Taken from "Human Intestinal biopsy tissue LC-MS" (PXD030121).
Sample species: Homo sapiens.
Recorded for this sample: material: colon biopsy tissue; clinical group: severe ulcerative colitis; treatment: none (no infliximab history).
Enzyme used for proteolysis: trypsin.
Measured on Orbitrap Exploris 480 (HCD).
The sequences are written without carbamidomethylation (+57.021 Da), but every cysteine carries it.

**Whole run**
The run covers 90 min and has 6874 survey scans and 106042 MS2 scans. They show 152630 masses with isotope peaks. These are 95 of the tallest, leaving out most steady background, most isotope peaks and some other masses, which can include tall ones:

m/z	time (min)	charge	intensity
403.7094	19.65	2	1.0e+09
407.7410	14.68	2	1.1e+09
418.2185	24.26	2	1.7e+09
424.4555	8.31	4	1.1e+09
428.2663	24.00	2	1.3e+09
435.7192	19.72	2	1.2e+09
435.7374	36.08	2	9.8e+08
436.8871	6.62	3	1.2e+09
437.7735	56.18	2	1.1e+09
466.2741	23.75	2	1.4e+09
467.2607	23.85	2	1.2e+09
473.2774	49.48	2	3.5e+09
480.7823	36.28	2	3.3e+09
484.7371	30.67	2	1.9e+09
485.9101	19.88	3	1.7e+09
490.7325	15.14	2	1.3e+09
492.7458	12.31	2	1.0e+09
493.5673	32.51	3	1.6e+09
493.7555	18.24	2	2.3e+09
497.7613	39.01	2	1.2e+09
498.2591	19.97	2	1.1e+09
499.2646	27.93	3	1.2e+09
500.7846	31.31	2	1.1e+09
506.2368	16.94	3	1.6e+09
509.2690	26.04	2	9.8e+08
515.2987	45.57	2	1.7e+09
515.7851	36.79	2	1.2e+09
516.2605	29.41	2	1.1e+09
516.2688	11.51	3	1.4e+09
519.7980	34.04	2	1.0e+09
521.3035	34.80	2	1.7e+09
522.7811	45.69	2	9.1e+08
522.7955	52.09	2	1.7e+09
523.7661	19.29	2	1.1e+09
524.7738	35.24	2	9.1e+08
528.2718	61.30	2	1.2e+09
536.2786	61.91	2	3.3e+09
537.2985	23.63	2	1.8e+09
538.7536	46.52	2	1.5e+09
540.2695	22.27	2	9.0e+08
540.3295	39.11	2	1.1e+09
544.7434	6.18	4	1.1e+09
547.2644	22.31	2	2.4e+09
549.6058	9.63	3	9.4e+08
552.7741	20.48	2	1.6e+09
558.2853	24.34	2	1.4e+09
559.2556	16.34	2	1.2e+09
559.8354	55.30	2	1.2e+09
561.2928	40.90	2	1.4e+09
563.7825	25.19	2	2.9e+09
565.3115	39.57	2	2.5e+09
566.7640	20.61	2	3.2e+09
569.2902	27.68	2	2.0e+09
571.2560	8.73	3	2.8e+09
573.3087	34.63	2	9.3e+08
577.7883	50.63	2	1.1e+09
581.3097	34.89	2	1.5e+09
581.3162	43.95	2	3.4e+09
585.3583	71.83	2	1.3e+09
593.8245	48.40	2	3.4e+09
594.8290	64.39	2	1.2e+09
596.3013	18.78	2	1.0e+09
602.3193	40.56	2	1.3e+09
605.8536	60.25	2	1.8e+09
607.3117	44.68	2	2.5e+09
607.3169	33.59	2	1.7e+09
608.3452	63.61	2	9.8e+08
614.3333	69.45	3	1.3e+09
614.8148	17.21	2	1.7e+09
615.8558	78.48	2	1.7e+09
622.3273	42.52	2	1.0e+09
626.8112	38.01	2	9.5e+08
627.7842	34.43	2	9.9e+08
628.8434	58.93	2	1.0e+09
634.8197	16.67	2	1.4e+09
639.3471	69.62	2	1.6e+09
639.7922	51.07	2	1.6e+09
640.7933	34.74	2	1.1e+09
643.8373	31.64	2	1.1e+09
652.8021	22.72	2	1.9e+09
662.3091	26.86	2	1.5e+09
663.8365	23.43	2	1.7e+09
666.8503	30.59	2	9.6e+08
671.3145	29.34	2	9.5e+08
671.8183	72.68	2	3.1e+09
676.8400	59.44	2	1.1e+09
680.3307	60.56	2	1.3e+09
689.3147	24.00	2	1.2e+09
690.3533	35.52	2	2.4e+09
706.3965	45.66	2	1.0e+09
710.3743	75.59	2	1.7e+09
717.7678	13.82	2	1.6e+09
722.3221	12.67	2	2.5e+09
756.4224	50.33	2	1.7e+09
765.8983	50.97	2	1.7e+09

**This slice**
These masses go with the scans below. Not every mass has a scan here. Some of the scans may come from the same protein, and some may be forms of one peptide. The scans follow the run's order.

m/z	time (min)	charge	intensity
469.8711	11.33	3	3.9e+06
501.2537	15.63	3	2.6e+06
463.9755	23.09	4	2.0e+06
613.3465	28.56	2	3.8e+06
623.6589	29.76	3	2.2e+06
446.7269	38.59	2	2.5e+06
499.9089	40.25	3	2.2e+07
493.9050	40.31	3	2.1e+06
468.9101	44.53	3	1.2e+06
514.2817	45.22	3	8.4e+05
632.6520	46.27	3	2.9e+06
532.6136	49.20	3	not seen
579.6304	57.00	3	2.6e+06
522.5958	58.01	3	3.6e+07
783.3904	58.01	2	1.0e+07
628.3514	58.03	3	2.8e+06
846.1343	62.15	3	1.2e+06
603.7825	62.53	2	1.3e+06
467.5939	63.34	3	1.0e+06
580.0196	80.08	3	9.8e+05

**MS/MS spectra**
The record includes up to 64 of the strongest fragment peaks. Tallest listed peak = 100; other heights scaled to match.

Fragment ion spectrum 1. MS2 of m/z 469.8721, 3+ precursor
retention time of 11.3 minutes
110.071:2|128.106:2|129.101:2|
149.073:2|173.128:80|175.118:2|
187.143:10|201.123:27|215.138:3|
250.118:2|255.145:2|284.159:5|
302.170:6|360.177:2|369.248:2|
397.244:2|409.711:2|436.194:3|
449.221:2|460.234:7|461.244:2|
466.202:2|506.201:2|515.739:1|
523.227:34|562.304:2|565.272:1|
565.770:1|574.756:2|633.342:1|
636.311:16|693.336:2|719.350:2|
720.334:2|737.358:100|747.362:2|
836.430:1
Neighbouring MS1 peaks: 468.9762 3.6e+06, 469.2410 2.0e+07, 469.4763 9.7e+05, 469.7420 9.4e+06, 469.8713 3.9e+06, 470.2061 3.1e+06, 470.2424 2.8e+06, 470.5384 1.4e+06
Proposed peptide: MQGGDGDGGALGHHV
Posterior probability: 0.90
Fragment ions: y4 449.221 | y5 562.304 | y2 255.145 | imm(H) 110.071 | y13 2+ 574.756 | y6 633.342

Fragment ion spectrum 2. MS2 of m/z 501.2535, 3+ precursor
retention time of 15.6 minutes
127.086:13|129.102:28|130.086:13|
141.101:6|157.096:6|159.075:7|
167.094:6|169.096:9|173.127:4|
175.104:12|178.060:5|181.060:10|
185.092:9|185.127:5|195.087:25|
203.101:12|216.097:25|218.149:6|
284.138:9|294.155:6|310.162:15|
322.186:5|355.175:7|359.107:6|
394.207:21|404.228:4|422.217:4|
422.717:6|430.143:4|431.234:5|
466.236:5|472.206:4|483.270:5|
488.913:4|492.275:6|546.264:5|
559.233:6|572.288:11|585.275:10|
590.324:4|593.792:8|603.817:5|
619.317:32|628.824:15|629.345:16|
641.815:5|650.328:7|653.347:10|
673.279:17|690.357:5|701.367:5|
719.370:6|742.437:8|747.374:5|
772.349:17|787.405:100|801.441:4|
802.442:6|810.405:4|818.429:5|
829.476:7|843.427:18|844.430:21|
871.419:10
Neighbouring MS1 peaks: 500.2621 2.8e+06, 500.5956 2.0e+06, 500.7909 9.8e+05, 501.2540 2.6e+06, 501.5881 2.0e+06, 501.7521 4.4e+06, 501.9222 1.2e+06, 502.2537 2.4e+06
Proposed peptide: TTLGSK[+43.0058]VVNSCHR
Posterior probability: 0.75
Fragment ions: y6 772.349 | y5 673.279 | b2 203.101 | a2 175.104 | y10-NH3 2+ 585.275 | y7 871.419 | b2-H2O 185.092 | y10 2+ 593.792 | y11 2+ 650.328 | b8 829.476 | y4 559.233 | y11-NH3 2+ 641.815 | y3 472.206

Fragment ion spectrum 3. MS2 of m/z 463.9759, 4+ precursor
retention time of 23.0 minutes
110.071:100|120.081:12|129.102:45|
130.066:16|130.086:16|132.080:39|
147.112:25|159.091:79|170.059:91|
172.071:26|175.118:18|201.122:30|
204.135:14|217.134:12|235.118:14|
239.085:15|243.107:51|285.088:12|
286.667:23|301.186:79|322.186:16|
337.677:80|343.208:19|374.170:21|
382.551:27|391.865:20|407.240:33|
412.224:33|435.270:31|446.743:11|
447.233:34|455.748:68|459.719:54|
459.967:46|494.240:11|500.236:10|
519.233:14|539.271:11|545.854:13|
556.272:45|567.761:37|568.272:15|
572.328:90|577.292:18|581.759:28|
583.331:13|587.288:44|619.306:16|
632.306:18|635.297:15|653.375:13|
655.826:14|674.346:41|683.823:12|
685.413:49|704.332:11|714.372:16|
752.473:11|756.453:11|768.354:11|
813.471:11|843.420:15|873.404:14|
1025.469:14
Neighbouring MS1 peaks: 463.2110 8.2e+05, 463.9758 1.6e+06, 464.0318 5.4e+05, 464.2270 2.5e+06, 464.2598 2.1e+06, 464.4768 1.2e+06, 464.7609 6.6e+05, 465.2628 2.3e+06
Proposed peptide: WDLQHPHQHPFEPGK
Posterior probability: 0.99
Fragment ions: imm(H) 110.071 | y6 2+ 337.677 | y3 301.186 | imm(W) 159.091 | precursor-NH3 4+ 459.719 | precursor-NH3 4+ isotope 459.967 | y14 3+ 556.272 | y1-H2O 129.102 | y10 2+ 587.288 | y6 674.346 | y4-H2O 412.224 | b9-NH3 2+ 581.759 | y1 147.112 | int PFE 374.170 | y10 3+ 391.865 | y5 577.292 | y1-NH3 130.086 | b8-NH3 1025.469 | y2 204.135 | y11 2+ 655.826 | imm(F) 120.081 | b12-NH3 2+ 768.354 | int QHPH 500.236
Likely interfering peptide: NGAIHIFR, 2+, precursor 464.26. Ions: b2 172.071 | y1 175.118 | b3 243.107 | y2 322.186 | y3 435.270 | y4 572.328 | y5 685.413 | y6 756.453 | y7 813.471

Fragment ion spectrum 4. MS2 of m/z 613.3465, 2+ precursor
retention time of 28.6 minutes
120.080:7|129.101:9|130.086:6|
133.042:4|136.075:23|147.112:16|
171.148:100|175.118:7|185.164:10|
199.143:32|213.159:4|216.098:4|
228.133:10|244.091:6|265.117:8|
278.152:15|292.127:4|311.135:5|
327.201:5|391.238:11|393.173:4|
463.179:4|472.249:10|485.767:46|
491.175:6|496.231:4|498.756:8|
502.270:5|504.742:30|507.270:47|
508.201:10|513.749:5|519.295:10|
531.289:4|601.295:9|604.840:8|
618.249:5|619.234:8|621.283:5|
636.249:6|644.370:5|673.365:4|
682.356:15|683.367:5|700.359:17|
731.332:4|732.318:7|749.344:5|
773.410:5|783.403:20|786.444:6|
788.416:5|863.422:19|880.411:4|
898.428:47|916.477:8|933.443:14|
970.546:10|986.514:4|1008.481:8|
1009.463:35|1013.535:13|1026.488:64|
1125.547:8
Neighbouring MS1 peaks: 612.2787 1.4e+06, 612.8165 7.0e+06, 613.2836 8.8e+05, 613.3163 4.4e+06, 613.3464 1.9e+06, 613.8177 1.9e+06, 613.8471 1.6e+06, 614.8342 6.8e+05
Proposed peptide: VIPGAAEK[+43.0058]IER
Posterior probability: 0.35
Fragment ions: y9 2+ 507.270 | y5-NH3 700.359 | y9 1013.535 | a2 185.164 | y8 916.477 | precursor-NH3 2+ 604.840 | y9-NH3 2+ 498.756 | y1 175.118 | y6 788.416 | b2 213.159

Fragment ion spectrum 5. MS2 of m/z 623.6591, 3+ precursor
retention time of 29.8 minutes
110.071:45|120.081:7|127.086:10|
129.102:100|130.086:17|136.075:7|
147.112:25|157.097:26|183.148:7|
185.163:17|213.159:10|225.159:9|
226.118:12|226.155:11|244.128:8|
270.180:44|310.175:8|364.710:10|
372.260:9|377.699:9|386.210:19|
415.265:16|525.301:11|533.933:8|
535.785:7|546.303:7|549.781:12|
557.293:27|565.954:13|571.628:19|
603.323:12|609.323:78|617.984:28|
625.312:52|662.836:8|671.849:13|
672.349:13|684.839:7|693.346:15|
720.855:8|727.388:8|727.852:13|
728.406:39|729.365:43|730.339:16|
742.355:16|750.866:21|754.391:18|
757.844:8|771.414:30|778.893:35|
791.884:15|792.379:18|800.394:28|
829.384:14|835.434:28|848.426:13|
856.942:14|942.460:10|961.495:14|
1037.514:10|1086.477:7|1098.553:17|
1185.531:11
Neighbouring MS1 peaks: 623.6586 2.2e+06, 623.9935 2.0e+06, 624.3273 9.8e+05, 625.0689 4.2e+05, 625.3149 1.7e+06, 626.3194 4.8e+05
Proposed peptide: GVIVDKDFSHPQMPK[+43.0058]K
Posterior probability: 0.90
Fragment ions: a2 129.102 | int PQMPK[+43.0058] 625.312 | imm(H) 110.071 | b3 270.180 | y6 771.414 | precursor-NH3 3+ 617.984 | y13 2+ 800.394 | b2 157.097 | y1 147.112 | y12 2+ 750.866 | y6 2+ 386.210 | y14 3+ 571.628 | y13-NH3 2+ isotope 792.379 | y6-NH3 754.391 | int VI-CO 185.163 | y1-NH3 130.086 | b10 1098.553 | y12-NH3 2+ 742.355 | y3 415.265 | y13-NH3 2+ 791.884 | y11 2+ 693.346 | y14 2+ 856.942 | b9 961.495 | y14-NH3 2+ 848.426 | b13 2+ 727.852 | int PQ 226.118 | b10 2+ 549.781 | int VI 213.159 | y6-NH3 2+ 377.699 | b7 727.388 | y13 3+ 533.933 | int DK 244.128 | imm(F) 120.081 | y11-NH3 2+ 684.839 | y4 546.303

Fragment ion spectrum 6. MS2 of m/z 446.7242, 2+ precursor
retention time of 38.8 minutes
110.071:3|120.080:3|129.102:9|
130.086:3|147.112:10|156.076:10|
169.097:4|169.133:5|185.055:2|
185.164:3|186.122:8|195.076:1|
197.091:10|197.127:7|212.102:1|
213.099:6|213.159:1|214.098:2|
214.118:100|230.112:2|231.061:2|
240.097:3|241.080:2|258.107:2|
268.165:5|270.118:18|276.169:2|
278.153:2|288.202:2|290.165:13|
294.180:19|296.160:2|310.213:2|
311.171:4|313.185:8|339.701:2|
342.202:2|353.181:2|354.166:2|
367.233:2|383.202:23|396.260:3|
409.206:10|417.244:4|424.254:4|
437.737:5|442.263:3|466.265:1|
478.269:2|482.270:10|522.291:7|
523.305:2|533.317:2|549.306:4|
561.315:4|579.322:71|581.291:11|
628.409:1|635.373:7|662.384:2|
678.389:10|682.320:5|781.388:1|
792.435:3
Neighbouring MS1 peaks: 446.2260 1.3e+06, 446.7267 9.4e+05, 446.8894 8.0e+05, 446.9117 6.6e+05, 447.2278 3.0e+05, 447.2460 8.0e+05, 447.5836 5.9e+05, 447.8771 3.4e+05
Proposed peptide: DDLASIMK
Posterior probability: 0.90
Fragment ions: y1 147.112 | y1-H2O 129.102 | y5 549.306 | y1-NH3 130.086 | b2 231.061 | y6 662.384 | y2 278.153 | y4 478.269

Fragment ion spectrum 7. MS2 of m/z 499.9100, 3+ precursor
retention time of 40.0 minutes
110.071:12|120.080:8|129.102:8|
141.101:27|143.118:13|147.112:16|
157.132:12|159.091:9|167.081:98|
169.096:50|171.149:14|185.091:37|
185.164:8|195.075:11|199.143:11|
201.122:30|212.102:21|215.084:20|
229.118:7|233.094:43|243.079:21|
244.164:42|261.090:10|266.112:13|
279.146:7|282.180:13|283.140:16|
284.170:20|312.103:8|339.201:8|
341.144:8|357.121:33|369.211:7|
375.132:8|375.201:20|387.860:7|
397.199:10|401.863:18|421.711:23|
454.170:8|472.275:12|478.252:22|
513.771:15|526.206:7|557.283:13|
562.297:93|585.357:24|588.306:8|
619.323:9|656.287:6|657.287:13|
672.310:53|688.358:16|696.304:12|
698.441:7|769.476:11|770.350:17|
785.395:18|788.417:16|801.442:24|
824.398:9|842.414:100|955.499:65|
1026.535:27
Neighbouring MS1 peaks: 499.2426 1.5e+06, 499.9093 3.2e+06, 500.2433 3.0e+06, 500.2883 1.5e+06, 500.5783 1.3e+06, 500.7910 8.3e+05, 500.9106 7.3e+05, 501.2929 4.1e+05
Proposed peptide: EMNPALGIDCLHK
Posterior probability: 0.99
Fragment ions: y7 842.414 | y10 2+ 562.297 | y8 955.499 | y5 672.310 | int PA 169.096 | a2 233.094 | b3-H2O 357.121 | int ID-CO 201.122 | int PA-CO 141.101 | y9 1026.535 | y7 2+ 421.711 | y8 2+ 478.252 | b2-H2O 243.079 | int NP 212.102 | y10 3+ 375.201 | y2 284.170 | y6 785.395 | y1 147.112 | int NPA 283.140 | y9 2+ 513.771 | y4 557.283 | int PAL 282.180 | b7-NH3 696.304 | imm(H) 110.071 | b2 261.090 | y11 2+ 619.323 | y7-H2O 824.398 | y1-H2O 129.102 | b3 375.132 | b4-H2O 454.170 | int PALG 339.201 | int ID 229.118 | y4 2+ 279.146 | int DCLH 526.206

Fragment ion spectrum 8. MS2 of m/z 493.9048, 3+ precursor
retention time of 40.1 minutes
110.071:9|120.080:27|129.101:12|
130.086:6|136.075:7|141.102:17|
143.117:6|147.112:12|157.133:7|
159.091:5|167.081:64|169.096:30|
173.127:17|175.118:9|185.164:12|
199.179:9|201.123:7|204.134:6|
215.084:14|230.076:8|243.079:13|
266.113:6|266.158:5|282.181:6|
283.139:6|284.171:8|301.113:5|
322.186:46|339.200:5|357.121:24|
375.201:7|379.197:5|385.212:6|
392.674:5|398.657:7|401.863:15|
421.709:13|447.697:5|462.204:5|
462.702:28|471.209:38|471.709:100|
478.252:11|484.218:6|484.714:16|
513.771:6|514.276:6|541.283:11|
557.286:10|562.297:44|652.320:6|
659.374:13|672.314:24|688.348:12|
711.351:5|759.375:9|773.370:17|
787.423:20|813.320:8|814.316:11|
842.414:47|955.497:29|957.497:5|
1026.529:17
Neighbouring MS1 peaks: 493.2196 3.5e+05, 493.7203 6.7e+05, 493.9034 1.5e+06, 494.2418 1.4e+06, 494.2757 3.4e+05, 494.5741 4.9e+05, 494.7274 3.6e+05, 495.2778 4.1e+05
Against scan 7, the neutral mass is about 18.02 Da lighter. The peaks in common include that scan's y7, y7 2+, y8, y8 2+, y9, y9 2+, y10 2+ and y10 3+. Moved by the same mass: scan 7's b2 to 243.079, b3 to 357.121.
Proposed peptide: [-18.0106]-EMNPALGIDCLHK
Posterior probability: 0.70
Fragment ions: y7 842.414 | y10 2+ 562.297 | y8 955.497 | y5 672.314 | b3 357.121 | y9 1026.529 | a2 215.084 | y7 2+ 421.709 | b2 243.079 | y1 147.112 | y1-H2O 129.101 | y8 2+ 478.252 | y4 557.286 | imm(H) 110.071 | y2 284.171 | y10 3+ 375.201 | int PAL 282.181 | y1-NH3 130.086 | y9 2+ isotope 514.276 | y9 2+ 513.771 | int NPA 283.139 | y2-H2O 266.158 | int PALG 339.200

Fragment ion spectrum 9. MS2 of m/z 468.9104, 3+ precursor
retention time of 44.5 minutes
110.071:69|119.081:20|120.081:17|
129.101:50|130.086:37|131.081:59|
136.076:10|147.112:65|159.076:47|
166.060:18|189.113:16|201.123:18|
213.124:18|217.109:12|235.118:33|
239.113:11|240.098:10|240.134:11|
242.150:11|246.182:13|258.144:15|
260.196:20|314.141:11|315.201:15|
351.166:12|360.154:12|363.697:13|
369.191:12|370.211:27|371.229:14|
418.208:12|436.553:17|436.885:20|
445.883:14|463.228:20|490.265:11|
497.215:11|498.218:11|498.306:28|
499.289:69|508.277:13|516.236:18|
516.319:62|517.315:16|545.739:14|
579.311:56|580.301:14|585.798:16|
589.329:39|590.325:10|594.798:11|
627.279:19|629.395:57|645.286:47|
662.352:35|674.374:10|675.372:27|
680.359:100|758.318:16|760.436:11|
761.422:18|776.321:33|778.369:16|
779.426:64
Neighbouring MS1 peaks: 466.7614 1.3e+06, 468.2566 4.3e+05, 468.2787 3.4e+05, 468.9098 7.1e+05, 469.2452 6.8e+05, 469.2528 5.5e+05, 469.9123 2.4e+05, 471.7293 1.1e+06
Proposed peptide: [-18.0106]-EKFEEMIQQIK
Posterior probability: 0.35
Fragment ions: y4-NH3 499.289 | y1 147.112 | y5 629.395 | y1-H2O 129.101 | b5 645.286 | y1-NH3 130.086 | b6 776.321 | y2 260.196 | b5-H2O 627.279 | imm(F) 120.081 | b6-H2O 758.318 | y5 2+ 315.201 | y3-NH3 371.229 | b3-H2O 369.191 | y6 760.436 | b2 240.134 | b5-H2O 2+ 314.141

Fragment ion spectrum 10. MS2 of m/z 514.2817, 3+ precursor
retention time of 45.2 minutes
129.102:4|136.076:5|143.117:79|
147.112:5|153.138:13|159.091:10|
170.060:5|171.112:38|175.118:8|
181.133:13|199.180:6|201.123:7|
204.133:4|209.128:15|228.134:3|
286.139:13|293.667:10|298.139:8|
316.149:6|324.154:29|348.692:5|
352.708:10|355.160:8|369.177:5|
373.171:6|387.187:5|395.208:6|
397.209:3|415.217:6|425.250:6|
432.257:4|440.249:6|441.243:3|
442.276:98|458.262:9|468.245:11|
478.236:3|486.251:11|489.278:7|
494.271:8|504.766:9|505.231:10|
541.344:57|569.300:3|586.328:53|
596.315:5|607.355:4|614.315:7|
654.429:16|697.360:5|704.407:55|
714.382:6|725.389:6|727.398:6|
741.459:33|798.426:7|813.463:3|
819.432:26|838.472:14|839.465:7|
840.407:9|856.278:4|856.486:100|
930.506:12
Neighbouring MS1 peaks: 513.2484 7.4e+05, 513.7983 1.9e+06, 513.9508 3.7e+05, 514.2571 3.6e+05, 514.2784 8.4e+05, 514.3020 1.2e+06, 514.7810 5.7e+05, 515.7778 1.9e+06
Proposed peptide: not identified
Some peaks fit a peptide that may have been co-isolated: AVDSLVPIGR, 2+, precursor 513.80. Ions: b2 171.112 | y1 175.118 | b3 286.139 | b4 373.171 | y4 442.276 | y5 541.344 | y6 654.429 | y7 741.459 | y8 856.486

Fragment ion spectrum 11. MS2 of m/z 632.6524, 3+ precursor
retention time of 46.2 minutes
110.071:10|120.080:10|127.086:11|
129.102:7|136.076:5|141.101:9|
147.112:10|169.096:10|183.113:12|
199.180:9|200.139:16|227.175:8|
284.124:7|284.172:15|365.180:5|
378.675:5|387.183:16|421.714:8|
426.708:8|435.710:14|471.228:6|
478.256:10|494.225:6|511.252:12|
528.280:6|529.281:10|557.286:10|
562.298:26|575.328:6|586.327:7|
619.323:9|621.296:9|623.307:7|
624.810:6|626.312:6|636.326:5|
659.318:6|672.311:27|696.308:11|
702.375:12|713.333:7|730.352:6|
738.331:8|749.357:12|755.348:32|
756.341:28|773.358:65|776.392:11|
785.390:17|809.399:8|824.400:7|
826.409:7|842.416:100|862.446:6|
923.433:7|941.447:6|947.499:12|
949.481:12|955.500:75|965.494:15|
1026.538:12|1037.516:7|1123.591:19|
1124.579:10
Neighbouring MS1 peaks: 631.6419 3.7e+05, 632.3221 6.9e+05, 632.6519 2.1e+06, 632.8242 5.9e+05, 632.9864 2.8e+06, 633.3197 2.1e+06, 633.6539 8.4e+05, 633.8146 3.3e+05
Against scan 7, this peptide measures about 398.23 Da heavier. The peaks in common include scan 7's y6, y7, y7 2+, y8, y8 2+, y9, y10 2+ and y11 2+. Moved by the same mass: that scan's b2 to 659.318 (b5 here), b3 to 773.358 (b6 here).
Proposed peptide: [+43.0058]-QVKEMNPALGIDCLHK
Posterior probability: 0.85
Fragment ions: y7 842.416 | y8 955.500 | b6 773.358 | b6-H2O 755.348 | b6-NH3 756.341 | y5 672.311 | y10 2+ 562.298 | y10 1123.591 | y6 785.390 | b6 2+ 387.183 | y2 284.172 | b7 2+ 435.710 | b4-NH3 511.252 | y13 2+ 749.357 | y9 1026.538 | imm(H) 110.071 | y8 2+ 478.256 | y4 557.286 | int PA 169.096 | y1 147.112 | int PA-CO 141.101 | y11 2+ 619.323 | y7 2+ 421.714 | b7-H2O 2+ 426.708 | y7-H2O 824.400 | b9-NH3 1037.516 | y1-H2O 129.102 | b8-H2O 923.433 | b8 941.447 | b8 2+ 471.228 | b4 528.280 | b5 659.318

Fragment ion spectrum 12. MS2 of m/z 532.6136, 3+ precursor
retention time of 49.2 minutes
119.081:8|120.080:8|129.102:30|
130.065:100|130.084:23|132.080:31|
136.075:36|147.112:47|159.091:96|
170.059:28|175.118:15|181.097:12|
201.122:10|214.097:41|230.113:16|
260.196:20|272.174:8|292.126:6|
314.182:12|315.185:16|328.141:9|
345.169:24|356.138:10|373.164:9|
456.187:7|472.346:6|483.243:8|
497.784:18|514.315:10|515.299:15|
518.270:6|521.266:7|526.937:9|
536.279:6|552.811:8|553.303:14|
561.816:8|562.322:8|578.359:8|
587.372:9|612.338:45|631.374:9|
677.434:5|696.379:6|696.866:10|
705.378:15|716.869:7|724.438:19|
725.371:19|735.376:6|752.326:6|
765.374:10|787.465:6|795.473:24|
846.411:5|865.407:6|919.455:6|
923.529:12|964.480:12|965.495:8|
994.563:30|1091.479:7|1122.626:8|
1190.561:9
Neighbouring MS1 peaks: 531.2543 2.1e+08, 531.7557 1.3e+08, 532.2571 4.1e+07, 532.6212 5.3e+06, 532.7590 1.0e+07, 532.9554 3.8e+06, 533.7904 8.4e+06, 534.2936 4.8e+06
Proposed peptide: WWTQAQAHDLVIK
Posterior probability: 0.99
Fragment ions: imm(W) 159.091 | y1 147.112 | y11 2+ 612.338 | y1-H2O 129.102 | y9 994.563 | y7 795.473 | a2 345.169 | y1-NH3 130.084 | y2 260.196 | y6 724.438 | b12 2+ 725.371 | y9 2+ 497.784 | int TQ 230.113 | y12 2+ 705.378 | y10-NH3 2+ 553.303 | y8 923.529 | y12-NH3 2+ 696.866 | precursor-NH3 3+ 526.937 | y5 587.372 | b2 373.164 | y10 2+ isotope 562.322 | y10-H2O 2+ 552.811 | y10 1122.626 | y10 2+ 561.816 | y4 472.346 | y12-H2O 2+ 696.379

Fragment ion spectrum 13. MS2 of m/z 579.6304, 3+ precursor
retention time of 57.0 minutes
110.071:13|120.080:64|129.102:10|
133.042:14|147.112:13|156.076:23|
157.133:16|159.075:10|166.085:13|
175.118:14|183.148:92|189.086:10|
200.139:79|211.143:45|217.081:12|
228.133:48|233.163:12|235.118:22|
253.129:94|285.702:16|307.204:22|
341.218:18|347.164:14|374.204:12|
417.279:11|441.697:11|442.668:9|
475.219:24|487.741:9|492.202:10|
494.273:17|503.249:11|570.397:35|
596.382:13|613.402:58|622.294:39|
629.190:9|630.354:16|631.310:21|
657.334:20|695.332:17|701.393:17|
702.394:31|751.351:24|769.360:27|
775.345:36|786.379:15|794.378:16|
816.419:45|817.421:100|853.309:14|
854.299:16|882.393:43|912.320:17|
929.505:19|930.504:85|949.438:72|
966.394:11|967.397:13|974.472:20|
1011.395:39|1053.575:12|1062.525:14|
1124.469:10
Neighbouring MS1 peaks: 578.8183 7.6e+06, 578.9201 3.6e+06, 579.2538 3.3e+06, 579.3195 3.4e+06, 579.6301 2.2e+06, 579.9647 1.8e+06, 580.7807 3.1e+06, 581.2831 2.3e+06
Proposed peptide: TDDCHPWVLPVVK[+43.0058]K
Posterior probability: 0.40
Fragment ions: y5 613.402 | b8 1011.395 | y5 2+ 307.204 | b7 912.320 | imm(C(cam)) 133.042 | y1 147.112 | imm(H) 110.071 | b2 217.081 | y3 417.279 | a2 189.086 | y1-H2O 129.102 | b9 1124.469 | b5 629.190

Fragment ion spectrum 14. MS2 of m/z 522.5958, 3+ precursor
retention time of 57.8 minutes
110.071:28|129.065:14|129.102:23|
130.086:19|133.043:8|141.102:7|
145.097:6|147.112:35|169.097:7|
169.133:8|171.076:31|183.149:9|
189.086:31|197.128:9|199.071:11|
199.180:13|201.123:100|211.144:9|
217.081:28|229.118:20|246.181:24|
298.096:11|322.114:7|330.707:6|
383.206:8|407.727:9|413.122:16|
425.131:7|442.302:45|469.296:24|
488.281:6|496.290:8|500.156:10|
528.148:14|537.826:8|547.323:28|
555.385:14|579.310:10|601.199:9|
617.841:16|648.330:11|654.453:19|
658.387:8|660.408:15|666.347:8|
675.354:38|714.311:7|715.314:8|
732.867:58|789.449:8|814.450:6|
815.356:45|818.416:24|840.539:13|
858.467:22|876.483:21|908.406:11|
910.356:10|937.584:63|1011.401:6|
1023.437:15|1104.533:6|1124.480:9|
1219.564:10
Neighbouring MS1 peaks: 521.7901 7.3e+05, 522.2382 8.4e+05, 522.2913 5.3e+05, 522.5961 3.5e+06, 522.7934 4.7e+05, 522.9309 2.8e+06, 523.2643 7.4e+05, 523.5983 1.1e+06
Proposed peptide: TDDCHPWVLPVVK
Posterior probability: 0.99
Fragment ions: y8 937.584 | y12 2+ 732.867 | y4 442.302 | y11 2+ 675.354 | y1 147.112 | a2 189.086 | imm(H) 110.071 | b2 217.081 | y8 2+ 469.296 | y2 246.181 | y1-H2O 129.102 | y6 654.453 | y1-NH3 130.086 | int DCH 413.122 | y10 2+ 617.841 | y5 555.385 | int DDCH 528.148 | y7 840.539 | int CH 298.096 | b2-H2O 199.071 | int PV 197.128 | int LP 211.144 | b9 1124.480 | int LP-CO 183.149 | y11-H2O 2+ 666.347 | y9 2+ 537.826 | imm(C(cam)) 133.043 | int PWV 383.206 | int PV-CO 169.133 | int PWVL 496.290 | b8 1011.401

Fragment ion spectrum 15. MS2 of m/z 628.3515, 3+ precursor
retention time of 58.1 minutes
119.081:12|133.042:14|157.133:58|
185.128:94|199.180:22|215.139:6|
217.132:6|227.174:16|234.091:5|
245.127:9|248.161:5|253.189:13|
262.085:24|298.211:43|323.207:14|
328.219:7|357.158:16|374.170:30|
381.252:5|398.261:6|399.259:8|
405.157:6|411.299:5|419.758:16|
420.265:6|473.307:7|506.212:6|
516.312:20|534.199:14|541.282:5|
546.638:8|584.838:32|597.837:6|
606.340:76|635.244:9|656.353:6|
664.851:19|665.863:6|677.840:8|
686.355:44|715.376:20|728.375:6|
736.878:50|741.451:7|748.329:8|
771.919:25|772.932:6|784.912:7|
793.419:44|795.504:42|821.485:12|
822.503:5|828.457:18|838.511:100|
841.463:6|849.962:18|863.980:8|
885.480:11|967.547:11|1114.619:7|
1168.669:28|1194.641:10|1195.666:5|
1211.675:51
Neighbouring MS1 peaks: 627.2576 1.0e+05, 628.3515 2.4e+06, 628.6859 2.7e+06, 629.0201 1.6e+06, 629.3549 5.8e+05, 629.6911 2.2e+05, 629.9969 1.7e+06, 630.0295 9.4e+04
Proposed peptide: IAILTCPFEPPKPK[+43.0058]TK
Posterior probability: 0.70
Could also be: IAILTCPFEPPK[+43.0058]PKTK 0.10; IAILTCPFEPPKPKTK[+43.0058] 0.10
The doubt is over which residue is modified.
Fragment ions (first sequence): y7 838.511 | b2 185.128 | y10 2+ 606.340 | a2 157.133 | y10 1211.675 | y12 2+ 736.878 | y11 2+ 686.355 | y13 2+ 793.419 | b3 298.211 | int PFE 374.170 | int TC 262.085 | int IL-CO 199.180 | y4 516.312 | y14 2+ 849.962 | int IL 227.174 | y7 2+ 419.758 | int PPK 323.207 | imm(C(cam)) 133.042 | int CPFE 534.199 | y7-NH3 821.485 | y15 2+ 885.480 | y8 967.547 | y10-NH3 1194.641 | int PF 245.127 | int AILT 399.259 | y11-NH3 2+ 677.840 | y13-NH3 2+ 784.912 | y9 1114.619 | int ILT 328.219 | int CPF 405.157 | int PF-CO 217.132 | int LT 215.139 | int TC-CO 234.091 | y2 248.161 | b4 411.299

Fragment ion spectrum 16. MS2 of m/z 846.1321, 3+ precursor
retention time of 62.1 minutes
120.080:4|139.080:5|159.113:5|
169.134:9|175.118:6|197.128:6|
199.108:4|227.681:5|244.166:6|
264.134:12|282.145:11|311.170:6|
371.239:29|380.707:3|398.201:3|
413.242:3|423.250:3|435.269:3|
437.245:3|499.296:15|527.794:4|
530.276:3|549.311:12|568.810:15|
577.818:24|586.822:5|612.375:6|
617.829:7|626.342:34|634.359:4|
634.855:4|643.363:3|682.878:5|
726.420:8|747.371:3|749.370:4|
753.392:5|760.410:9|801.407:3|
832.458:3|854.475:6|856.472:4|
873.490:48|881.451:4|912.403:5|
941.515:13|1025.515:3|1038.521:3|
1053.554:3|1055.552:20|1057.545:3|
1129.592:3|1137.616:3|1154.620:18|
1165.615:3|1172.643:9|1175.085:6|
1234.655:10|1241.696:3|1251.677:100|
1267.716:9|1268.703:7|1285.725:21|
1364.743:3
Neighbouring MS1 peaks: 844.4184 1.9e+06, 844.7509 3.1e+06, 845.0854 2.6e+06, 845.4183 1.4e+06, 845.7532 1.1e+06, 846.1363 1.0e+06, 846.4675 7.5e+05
Proposed peptide: LAIHNPNLPTTLPVNSQNIQPVR
Posterior probability: 0.99
Fragment ions: y11 1251.677 | b8 873.490 | y11 2+ 626.342 | y3 371.239 | y10 2+ 577.818 | b12 1285.725 | y9 1055.552 | y10 1154.620 | y4 499.296 | y10-H2O 2+ 568.810 | y8 941.515 | b5 549.311 | y11-NH3 1234.655 | b12-H2O 1267.716 | b7 760.410 | b11 1172.643 | int PV-CO 169.134 | y6 726.420 | y11-NH3 2+ 617.829 | b12-NH3 1268.703 | int PV 197.128 | y7 854.475 | int PVN 311.170 | y1 175.118 | y5 612.375 | b11 2+ 586.822 | y12 2+ 682.878 | b12-NH3 2+ 634.855 | int PT 199.108 | b8-NH3 856.472 | b12-H2O 2+ 634.359 | b4 435.269 | y12 1364.743 | y9-NH3 1038.521 | y15 2+ 832.458 | b7 2+ 380.707 | int PVNS 398.201 | b12 2+ 643.363 | b8 2+ 437.245

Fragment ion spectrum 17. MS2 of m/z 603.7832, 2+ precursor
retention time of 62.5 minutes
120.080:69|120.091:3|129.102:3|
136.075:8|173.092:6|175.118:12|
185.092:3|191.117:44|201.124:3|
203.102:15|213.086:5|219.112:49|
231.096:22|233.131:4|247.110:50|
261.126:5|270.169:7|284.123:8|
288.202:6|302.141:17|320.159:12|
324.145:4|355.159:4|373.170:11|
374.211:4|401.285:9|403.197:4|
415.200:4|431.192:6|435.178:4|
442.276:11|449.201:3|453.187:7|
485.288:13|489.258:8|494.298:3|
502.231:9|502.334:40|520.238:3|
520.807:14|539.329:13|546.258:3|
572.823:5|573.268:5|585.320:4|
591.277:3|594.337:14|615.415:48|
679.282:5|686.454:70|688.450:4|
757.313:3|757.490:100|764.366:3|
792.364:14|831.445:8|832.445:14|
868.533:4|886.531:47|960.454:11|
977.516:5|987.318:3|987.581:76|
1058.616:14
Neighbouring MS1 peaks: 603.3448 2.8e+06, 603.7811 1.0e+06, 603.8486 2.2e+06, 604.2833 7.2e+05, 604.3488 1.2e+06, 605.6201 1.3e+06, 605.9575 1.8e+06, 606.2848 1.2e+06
Proposed peptide: HWEPEIPAPM
Posterior probability: 0.60
Fragment ions: y2 247.110 | b6 792.364 | b8 960.454 | b3 453.187 | b5 679.282 | b2 324.145 | b3-H2O 435.178 | y4 415.200 | a6 764.366

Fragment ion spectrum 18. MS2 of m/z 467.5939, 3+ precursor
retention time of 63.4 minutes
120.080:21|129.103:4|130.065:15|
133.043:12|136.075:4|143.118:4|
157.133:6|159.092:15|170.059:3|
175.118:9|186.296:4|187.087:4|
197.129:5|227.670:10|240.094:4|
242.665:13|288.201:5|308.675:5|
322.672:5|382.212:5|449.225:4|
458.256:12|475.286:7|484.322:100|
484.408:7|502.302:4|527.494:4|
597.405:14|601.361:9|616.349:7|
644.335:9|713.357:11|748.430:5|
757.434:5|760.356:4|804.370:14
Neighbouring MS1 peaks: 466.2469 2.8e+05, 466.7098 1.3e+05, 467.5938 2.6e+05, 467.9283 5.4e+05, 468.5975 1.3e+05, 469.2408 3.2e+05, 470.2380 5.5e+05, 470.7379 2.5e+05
Proposed peptide: KETVWCLPVLR
Posterior probability: 0.99
Fragment ions: y4 484.322 | imm(W) 159.092 | y5 597.405 | b6 804.370 | y4 2+ 242.665 | b4 458.256 | imm(C(cam)) 133.043 | y1 175.118 | b5 644.335 | y6 757.434 | y2 288.201 | int PV 197.129 | b5 2+ 322.672

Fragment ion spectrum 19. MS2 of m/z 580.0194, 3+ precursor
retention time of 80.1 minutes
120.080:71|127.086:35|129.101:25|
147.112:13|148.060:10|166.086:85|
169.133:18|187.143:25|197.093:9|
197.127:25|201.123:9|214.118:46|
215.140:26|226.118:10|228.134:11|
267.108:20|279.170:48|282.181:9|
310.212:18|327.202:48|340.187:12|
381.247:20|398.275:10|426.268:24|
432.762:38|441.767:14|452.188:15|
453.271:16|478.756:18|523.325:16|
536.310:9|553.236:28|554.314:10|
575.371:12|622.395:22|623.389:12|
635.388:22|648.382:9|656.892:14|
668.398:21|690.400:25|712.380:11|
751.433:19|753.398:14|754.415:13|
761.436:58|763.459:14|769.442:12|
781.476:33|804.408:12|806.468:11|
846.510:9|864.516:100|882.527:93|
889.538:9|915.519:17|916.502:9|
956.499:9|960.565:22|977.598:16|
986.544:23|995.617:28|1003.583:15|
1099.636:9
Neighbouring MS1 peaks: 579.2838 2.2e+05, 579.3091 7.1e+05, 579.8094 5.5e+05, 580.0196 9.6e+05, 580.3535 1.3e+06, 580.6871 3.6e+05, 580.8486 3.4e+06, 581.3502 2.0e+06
Proposed peptide: VNIVPVIAK[+43.0058]ADTLTLK
Posterior probability: 0.85
Fragment ions: y7 761.436 | b3 327.202 | b2 214.118 | y1-H2O 129.101 | y6 690.400 | b4 426.268 | y9-NH3 986.544 | b6 622.395 | int PVIA 381.247 | int IVP 310.212 | y8-NH3 915.519 | b9 977.598 | b5 523.325 | y9 1003.583 | y12 2+ 656.892 | y1 147.112 | y5 575.371 | int PVIAK[+43.0058]A 623.389 | a4 398.275 | y10-NH3 1099.636 | y12-NH3 2+ 648.382 | b2-NH3 197.093

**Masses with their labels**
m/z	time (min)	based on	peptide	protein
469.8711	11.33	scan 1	MQGGDGDGGALGHHV	SEPTIN2
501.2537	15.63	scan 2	TTLGSK[+43.0058]VVNSCHR (uncertain)	CCT5, if the peptide is right
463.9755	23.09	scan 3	WDLQHPHQHPFEPGK	MST1 (or a close relative)
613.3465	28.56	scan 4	VIPGAAEK[+43.0058]IER (only a guess)	SEPTIN2, if the peptide is right
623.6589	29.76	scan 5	GVIVDKDFSHPQMPK[+43.0058]K	CCT5
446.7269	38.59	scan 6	DDLASIMK	GALT
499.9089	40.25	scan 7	EMNPALGIDCLHK	CCT5
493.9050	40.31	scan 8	[-18.0106]-EMNPALGIDCLHK (uncertain)	CCT5, if the peptide is right
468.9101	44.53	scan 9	[-18.0106]-EKFEEMIQQIK (only a guess)	CCT5, if the peptide is right
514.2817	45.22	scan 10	no label	-
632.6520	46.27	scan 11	[+43.0058]-QVKEMNPALGIDCLHK	CCT5
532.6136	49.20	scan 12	WWTQAQAHDLVIK	APOL1
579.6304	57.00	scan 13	TDDCHPWVLPVVK[+43.0058]K (only a guess)	GOT1, if the peptide is right
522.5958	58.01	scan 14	TDDCHPWVLPVVK	GOT1
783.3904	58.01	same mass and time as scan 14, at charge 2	TDDCHPWVLPVVK	GOT1
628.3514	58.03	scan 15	IAILTCPFEPPKPK[+43.0058]TK (site uncertain)	CCT5
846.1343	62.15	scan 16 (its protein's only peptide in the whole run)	LAIHNPNLPTTLPVNSQNIQPVR	KLF5 (rests on one peptide)
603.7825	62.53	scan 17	HWEPEIPAPM (uncertain)	HLA-DQA1 (or a close relative), if the peptide is right
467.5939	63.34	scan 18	KETVWCLPVLR	HLA-DQA1
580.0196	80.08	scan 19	VNIVPVIAK[+43.0058]ADTLTLK	SEPTIN2

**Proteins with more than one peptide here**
- Scans 1 and 19: 2 peptides of Septin-2 (SEPTIN2, Q15019). These scans cover residues 175-190 and 347-361 of its 361 residues. Scan 4 may belong here too.
- Scans 5, 7, 11 and 15: 4 peptides of T-complex protein 1 subunit epsilon (CCT5, P48643). These scans cover residues 227-242, 248-263 and 481-496 of its 541 residues. Scans 2, 8 and 9 may belong here too.